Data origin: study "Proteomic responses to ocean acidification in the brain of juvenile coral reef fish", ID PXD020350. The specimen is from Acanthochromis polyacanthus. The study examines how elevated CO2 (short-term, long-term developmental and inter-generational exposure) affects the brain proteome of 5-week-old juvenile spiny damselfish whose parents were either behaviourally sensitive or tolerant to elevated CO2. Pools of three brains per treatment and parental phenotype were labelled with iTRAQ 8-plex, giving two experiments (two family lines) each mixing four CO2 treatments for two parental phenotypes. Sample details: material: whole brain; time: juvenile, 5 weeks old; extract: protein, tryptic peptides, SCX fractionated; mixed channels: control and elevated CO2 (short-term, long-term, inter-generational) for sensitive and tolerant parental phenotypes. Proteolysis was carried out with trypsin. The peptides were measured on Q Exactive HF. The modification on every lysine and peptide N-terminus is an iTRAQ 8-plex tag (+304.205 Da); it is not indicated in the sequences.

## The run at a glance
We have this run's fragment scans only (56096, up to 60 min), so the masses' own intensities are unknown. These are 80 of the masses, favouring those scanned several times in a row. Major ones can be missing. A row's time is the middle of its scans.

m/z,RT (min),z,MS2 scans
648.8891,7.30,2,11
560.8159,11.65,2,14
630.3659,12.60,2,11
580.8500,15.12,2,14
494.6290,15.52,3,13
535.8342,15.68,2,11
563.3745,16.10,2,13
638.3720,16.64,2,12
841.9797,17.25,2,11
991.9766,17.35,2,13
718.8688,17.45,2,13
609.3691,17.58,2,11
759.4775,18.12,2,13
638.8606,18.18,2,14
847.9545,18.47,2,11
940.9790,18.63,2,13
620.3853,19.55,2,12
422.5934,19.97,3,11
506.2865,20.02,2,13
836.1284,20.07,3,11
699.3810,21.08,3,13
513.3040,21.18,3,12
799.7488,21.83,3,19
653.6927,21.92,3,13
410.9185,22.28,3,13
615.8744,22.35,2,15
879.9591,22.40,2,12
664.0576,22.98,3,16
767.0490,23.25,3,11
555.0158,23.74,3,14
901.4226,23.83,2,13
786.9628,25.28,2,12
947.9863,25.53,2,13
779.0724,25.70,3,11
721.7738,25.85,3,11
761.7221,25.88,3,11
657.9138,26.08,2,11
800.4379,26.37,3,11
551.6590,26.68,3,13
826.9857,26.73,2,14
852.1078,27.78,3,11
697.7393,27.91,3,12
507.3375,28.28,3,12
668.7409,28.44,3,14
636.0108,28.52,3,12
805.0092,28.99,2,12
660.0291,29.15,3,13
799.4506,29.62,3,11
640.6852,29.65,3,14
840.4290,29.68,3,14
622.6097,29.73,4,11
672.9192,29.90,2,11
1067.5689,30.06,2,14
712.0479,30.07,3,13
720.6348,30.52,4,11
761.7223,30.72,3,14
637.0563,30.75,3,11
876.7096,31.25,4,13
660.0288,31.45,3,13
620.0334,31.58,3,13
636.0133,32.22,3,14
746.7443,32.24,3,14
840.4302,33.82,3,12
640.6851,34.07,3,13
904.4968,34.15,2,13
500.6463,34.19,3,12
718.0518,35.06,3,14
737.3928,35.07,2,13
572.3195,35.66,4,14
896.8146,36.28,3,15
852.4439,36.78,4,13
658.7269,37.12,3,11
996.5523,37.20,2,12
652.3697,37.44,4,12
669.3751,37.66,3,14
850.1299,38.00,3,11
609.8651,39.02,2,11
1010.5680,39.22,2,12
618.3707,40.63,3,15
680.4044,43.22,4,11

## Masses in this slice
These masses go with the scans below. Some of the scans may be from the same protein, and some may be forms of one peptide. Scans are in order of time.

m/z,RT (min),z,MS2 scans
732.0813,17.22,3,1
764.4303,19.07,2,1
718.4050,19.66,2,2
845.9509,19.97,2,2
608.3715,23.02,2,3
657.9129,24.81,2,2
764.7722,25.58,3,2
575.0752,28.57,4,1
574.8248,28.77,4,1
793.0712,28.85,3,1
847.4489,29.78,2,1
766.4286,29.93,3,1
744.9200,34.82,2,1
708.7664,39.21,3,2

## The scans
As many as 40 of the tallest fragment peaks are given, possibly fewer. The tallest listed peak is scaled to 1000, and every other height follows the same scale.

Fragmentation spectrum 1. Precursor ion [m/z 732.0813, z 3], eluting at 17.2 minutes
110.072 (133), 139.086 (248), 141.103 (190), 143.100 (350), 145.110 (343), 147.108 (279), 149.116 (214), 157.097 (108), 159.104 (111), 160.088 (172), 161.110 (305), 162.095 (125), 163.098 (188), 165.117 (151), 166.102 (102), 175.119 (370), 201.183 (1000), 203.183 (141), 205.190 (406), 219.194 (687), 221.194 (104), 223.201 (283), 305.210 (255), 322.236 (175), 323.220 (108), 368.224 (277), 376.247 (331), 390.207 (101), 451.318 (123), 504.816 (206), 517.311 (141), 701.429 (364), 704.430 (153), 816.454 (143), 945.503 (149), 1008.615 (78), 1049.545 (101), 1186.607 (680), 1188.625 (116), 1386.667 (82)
Assignment: AKAEPGSEDAILQTR (0.99)
Fragment ions:
mz,ion
175.119,y1
517.311,y4
701.429,y6
816.454,y7
945.503,y8
1186.607,y11
1386.667,y13
376.247,b1
1008.615,b4
504.816,b4(2+)
305.210,intact tag

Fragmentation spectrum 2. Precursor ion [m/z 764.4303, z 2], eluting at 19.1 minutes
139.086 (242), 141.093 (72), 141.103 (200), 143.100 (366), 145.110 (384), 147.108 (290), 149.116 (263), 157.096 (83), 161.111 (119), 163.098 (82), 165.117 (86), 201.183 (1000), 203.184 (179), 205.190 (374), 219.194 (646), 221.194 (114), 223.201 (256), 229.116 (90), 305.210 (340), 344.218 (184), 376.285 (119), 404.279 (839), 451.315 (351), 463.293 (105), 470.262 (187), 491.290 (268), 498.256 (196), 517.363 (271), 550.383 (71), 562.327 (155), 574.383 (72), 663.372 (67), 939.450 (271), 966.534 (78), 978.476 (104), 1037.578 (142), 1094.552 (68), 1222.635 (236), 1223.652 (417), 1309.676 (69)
Assignment: WATGEEVK (0.90)
Fragment ions:
mz,ion
451.315,y1
550.383,y2
966.534,y6
1037.578,y7
491.290,b1
562.327,b2
663.372,b3
978.476,b6
463.293,a1
305.210,intact tag

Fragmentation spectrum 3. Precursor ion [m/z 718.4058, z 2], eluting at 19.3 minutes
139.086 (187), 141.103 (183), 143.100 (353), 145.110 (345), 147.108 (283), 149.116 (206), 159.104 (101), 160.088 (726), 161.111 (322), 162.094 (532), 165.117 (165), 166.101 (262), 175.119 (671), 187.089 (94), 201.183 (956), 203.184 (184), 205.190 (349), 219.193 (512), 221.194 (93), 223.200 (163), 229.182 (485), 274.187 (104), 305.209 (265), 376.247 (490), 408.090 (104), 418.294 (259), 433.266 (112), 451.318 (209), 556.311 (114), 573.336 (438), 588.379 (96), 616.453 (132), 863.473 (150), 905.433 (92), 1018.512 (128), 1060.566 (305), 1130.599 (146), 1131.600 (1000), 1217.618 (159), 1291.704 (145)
Assignment: AGSLTEPTLSR (0.90)
Fragment ions:
mz,ion
175.119,y1
573.336,y5
1060.566,y10
376.247,b1
433.266,b2
863.473,b6
556.311,y5-17
305.209,intact tag

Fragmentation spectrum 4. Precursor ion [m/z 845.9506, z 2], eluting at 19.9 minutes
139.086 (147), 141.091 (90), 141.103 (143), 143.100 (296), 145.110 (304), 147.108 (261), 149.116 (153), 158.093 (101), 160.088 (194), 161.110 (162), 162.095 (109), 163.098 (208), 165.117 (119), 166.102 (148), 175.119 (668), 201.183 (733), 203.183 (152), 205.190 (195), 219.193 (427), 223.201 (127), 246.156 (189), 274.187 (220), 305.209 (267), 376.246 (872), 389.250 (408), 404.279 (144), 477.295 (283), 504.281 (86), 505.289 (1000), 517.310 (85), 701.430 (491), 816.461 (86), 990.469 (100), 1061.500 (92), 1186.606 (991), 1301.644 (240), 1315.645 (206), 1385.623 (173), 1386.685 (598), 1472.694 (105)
Against scan 1, this peptide measures about 503.34 Da lighter. The peaks in common include scan 1's b1, y1, y4, y6, y7 and y11. Moved by the same mass: that scan's b4 to 505.289 (b2 here).
Assignment: AEPGSEDAILQTR (0.98)
Fragment ions:
mz,ion
175.119,y1
517.310,y4
701.430,y6
816.461,y7
1186.606,y11
1315.645,y12
376.246,b1
505.289,b2
990.469,b7
1061.500,b8
158.093,y1-17
477.295,a2

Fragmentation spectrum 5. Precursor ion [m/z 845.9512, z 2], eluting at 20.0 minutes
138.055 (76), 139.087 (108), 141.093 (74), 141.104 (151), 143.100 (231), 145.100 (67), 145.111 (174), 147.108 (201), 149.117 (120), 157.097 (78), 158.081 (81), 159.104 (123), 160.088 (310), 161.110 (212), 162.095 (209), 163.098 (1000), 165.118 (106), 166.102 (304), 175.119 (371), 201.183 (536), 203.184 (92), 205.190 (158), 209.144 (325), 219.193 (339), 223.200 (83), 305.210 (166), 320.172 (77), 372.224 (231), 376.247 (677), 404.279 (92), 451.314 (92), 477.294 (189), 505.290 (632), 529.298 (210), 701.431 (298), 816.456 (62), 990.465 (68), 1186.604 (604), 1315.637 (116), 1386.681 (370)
The same precursor as scan 4 and at about the same time. Recurring here: scan 4's b1, b2, b7, y1, y6, y7, y11 and y12.
Assignment: AEPGSEDAILQTR (0.90)
Fragment ions:
mz,ion
175.119,y1
701.431,y6
816.456,y7
1186.604,y11
1315.637,y12
376.247,b1
505.290,b2
990.465,b7
477.294,a2
305.210,intact tag

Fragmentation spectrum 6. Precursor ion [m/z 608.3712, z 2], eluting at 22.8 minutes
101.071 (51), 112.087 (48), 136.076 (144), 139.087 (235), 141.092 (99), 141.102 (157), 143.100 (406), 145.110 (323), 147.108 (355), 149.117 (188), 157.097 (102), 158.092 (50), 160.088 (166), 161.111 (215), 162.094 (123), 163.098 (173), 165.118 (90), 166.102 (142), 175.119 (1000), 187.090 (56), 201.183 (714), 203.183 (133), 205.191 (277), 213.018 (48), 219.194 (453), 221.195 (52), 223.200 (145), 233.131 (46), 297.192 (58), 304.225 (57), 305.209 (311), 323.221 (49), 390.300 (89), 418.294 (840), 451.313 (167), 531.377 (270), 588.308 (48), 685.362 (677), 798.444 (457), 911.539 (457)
Assignment: unassigned

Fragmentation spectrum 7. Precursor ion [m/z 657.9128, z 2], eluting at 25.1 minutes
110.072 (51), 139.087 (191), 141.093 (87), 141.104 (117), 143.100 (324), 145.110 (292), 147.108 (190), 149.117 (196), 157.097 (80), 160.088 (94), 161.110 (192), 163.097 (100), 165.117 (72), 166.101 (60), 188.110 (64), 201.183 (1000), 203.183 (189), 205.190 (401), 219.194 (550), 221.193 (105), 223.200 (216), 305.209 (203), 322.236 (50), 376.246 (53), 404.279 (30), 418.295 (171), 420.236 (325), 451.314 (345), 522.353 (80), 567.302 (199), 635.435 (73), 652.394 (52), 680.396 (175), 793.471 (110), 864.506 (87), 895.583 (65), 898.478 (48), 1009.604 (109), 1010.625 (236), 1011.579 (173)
Assignment: none found

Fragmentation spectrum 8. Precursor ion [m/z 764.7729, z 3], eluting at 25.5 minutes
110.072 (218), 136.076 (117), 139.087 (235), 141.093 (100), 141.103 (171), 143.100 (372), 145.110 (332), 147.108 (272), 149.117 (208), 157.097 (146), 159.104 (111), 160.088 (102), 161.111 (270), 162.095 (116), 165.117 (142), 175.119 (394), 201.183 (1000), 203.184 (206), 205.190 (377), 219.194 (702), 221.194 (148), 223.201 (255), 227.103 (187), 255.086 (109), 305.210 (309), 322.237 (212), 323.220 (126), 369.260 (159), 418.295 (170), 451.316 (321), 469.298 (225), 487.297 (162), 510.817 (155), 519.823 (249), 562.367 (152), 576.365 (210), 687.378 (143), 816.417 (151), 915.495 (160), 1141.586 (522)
Assignment: KAETLPEVEAELAQR (0.99)
Fragment ions:
mz,ion
175.119,y1
487.297,y4
687.378,y6
816.417,y7
915.495,y8
1141.586,y10
369.260,b1(2+)
469.298,b3(2+)
519.823,b4(2+)
576.365,b5(2+)
510.817,b4-18(2+)
305.210,intact tag

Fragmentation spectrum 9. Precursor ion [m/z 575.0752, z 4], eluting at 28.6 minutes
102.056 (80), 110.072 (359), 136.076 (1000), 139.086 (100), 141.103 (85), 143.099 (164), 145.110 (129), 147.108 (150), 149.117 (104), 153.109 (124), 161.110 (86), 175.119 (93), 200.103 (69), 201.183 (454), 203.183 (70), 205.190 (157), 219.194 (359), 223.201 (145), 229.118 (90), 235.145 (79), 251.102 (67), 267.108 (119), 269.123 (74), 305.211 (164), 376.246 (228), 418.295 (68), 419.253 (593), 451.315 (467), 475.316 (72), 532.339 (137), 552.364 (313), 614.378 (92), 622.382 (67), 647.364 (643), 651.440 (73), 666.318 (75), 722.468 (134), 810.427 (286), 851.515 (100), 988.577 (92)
Assignment: NIDYVAQSIHEAVTK via the M+1 peak (0.75); alternatively NIDYVAESIHEAVTK (0.15)
Fragment ions under the best match:
mz,ion
451.315,y1
552.364,y2
651.440,y3
722.468,y4
851.515,y5
988.577,y6
419.253,b1
532.339,b2
647.364,b3
810.427,b4
200.103,int(AQ)
229.118,int(ID)
267.108,int(HE)
102.056,Imm-E
110.072,Imm-H
136.076,Imm-Y
305.211,intact tag

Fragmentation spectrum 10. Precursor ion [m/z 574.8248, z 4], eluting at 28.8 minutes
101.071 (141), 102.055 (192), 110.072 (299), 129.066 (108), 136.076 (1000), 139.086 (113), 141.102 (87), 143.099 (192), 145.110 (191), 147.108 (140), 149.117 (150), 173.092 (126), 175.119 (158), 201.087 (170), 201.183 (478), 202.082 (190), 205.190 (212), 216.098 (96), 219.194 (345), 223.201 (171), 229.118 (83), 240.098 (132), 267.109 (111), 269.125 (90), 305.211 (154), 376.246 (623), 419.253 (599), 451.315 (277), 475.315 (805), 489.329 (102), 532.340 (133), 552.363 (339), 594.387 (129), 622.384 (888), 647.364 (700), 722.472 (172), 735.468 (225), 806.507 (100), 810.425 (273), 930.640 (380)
Assignment: NIDYVAQSIHEAVTK (0.99)
Fragment ions:
mz,ion
451.315,y1
552.363,y2
722.472,y4
419.253,b1
532.340,b2
647.364,b3
810.425,b4
101.071,Imm-Q
102.055,Imm-E
110.072,Imm-H
136.076,Imm-Y
305.211,intact tag

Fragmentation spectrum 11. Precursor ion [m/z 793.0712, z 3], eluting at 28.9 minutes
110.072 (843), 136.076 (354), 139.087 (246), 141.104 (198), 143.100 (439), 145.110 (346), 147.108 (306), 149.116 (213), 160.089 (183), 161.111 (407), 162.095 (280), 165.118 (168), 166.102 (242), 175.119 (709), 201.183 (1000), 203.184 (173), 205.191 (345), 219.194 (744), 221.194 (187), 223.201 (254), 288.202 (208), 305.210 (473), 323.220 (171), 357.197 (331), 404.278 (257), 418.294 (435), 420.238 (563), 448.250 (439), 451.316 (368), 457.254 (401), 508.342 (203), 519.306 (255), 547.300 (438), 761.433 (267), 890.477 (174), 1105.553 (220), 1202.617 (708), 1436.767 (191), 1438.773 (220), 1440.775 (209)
Assignment: DVHGISMMPGSAETLPAGFR (0.99)
Fragment ions:
mz,ion
175.119,y1
547.300,y5
761.433,y7
890.477,y8
1105.553,y11
1202.617,y12
420.238,b1
519.306,b2
357.197,b4(2+)
457.254,b6(2+)
448.250,b6-18(2+)
110.072,Imm-H
305.210,intact tag

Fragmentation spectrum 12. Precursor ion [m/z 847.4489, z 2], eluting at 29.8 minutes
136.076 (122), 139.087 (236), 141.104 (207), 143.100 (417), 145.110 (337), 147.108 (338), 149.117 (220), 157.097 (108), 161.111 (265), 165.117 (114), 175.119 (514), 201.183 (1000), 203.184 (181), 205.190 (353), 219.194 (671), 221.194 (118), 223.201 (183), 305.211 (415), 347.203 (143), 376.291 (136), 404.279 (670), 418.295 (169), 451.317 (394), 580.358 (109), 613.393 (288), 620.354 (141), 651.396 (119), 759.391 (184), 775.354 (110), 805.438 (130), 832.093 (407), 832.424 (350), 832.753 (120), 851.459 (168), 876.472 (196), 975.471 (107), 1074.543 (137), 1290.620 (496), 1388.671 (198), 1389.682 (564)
Assignment: VSEVEQELETAR (0.90)
Fragment ions:
mz,ion
175.119,y1
347.203,y3
975.471,y8
1074.543,y9
1290.620,y11
404.279,b1
620.354,b3
376.291,a1
305.211,intact tag

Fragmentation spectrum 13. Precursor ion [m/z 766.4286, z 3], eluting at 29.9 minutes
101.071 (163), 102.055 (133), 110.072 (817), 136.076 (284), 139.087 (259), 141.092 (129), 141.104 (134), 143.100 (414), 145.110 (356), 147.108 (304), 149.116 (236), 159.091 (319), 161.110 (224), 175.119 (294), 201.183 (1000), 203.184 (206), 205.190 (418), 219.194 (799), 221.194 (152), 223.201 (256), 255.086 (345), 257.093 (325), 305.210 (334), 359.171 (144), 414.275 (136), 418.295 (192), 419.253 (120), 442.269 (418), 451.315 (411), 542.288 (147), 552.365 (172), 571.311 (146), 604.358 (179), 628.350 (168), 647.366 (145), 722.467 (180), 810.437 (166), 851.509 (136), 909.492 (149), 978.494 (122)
Assignment: NIDYVAESIHEAVTK (0.50); alternatively NIDYVAQSIHEAVTK via the M+1 peak (0.35)
Fragment ions under the best match:
mz,ion
451.315,y1
552.365,y2
722.467,y4
851.509,y5
419.253,b1
647.366,b3
909.492,b5
102.055,Imm-E
110.072,Imm-H
136.076,Imm-Y
305.210,intact tag

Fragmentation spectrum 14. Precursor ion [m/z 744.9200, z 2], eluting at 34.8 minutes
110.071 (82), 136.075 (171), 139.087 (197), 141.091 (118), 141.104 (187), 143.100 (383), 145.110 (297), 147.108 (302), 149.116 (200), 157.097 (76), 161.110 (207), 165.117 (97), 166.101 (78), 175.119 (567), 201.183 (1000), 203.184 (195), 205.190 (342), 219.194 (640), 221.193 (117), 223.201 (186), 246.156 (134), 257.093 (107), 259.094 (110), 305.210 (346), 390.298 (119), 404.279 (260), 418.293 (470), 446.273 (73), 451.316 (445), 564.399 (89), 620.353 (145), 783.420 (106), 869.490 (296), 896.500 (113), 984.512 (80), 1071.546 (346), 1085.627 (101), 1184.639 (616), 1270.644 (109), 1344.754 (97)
Assignment: LSDYLFTVAR (0.99)
Fragment ions:
mz,ion
175.119,y1
246.156,y2
446.273,y4
869.490,y7
984.512,y8
1071.546,y9
418.293,b1
620.353,b3
783.420,b4
896.500,b5
390.298,a1
136.075,Imm-Y
305.210,intact tag

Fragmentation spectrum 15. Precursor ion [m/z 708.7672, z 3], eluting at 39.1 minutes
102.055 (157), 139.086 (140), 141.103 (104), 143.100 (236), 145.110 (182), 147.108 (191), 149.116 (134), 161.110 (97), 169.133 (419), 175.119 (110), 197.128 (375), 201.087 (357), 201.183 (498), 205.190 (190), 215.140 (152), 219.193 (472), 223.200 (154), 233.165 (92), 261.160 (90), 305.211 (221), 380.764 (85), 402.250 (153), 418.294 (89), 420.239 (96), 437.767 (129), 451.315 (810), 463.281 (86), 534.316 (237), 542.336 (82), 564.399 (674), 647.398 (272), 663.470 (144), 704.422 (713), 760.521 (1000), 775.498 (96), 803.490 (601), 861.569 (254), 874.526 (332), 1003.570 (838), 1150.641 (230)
Assignment: GTALGVAEFLTPVLK (0.99)
Fragment ions:
mz,ion
451.315,y1
564.399,y2
663.470,y3
760.521,y4
380.764,y4(2+)
861.569,y5
463.281,b2
534.316,b3
647.398,b4
704.422,b5
803.490,b6
874.526,b7
1003.570,b8
1150.641,b9
775.498,a6
169.133,int(PV-28)
197.128,int(PV)
201.087,int(AE)
215.140,int(LT)
233.165,int(FL-28)
261.160,int(FL)
102.055,Imm-E
305.211,intact tag

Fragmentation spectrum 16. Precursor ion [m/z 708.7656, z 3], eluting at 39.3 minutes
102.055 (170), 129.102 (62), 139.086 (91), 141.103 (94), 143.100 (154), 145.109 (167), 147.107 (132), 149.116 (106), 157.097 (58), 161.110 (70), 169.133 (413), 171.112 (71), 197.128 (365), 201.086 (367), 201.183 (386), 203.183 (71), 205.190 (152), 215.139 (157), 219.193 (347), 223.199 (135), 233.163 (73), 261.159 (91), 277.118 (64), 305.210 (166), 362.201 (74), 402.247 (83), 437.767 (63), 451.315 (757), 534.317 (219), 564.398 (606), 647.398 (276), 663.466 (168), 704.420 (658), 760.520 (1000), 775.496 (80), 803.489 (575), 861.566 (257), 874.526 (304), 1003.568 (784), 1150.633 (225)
Same precursor as scan 15 and at about the same time. Shared peaks include scan 15's b7, b8, b9, y1, y2, y3, y4 and y5.
Assignment: GTALGVAEFLTPVLK (0.99)
Fragment ions:
mz,ion
451.315,y1
564.398,y2
663.466,y3
760.520,y4
861.566,y5
534.317,b3
647.398,b4
704.420,b5
803.489,b6
874.526,b7
1003.568,b8
1150.633,b9
775.496,a6
129.102,int(GV-28)
157.097,int(GV)
169.133,int(PV-28)
171.112,int(LG)
197.128,int(PV)
201.086,int(AE)
215.139,int(LT)
233.163,int(FL-28)
261.159,int(FL)
277.118,int(EF)
102.055,Imm-E
305.210,intact tag

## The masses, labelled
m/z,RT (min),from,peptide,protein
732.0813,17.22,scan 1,AKAEPGSEDAILQTR,Ubiquitin-like-conjugating enzyme ATG3 (A0A3Q1FIP7)
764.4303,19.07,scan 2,WATGEEVK,Ubiquitin-like-conjugating enzyme ATG3 (A0A3Q1FIP7)
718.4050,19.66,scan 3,AGSLTEPTLSR,PTPRF interacting protein alpha 2 (A0A3Q1EJ51)
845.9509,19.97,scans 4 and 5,AEPGSEDAILQTR,Ubiquitin-like-conjugating enzyme ATG3 (A0A3Q1FIP7)
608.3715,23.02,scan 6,not assigned,-
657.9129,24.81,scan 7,not assigned,-
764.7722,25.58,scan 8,KAETLPEVEAELAQR,PTPRF interacting protein alpha 2 (A0A3Q1EJ51)
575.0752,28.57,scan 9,NIDYVAQSIHEAVTK via the M+1 peak (uncertain),"Aspartate aminotransferase (A0A3Q1H9V7), if the peptide is right"
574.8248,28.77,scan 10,NIDYVAQSIHEAVTK,Aspartate aminotransferase (A0A3Q1H9V7)
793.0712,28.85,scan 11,DVHGISMMPGSAETLPAGFR,PTPRF interacting protein alpha 2 (A0A3Q1EJ51)
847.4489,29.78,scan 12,VSEVEQELETAR,PTPRF interacting protein alpha 2 (A0A3Q1EJ51)
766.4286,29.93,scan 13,NIDYVAESIHEAVTK (uncertain),"Aspartate aminotransferase (A0A3Q1H9V7) (or a close relative), if the peptide is right"
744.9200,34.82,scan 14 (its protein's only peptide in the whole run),LSDYLFTVAR,Corrinoid adenosyltransferase MMAB (A0A3Q1G5X3) (rests on one peptide)
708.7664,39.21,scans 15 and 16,GTALGVAEFLTPVLK,Ubiquitin-like-conjugating enzyme ATG3 (A0A3Q1FIP7)

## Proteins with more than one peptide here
- Scans 1, 2, 4, 5, 15 and 16: 4 peptides of Ubiquitin-like-conjugating enzyme ATG3 (A0A3Q1FIP7). These scans cover residues 10-24, 55-62 and 185-199 of its 315 residues.
- Scans 3, 8, 11 and 12: 4 peptides of PTPRF interacting protein alpha 2 (A0A3Q1EJ51). These scans cover residues 278-289, 382-396, 516-526 and 1187-1206 of its 1258 residues.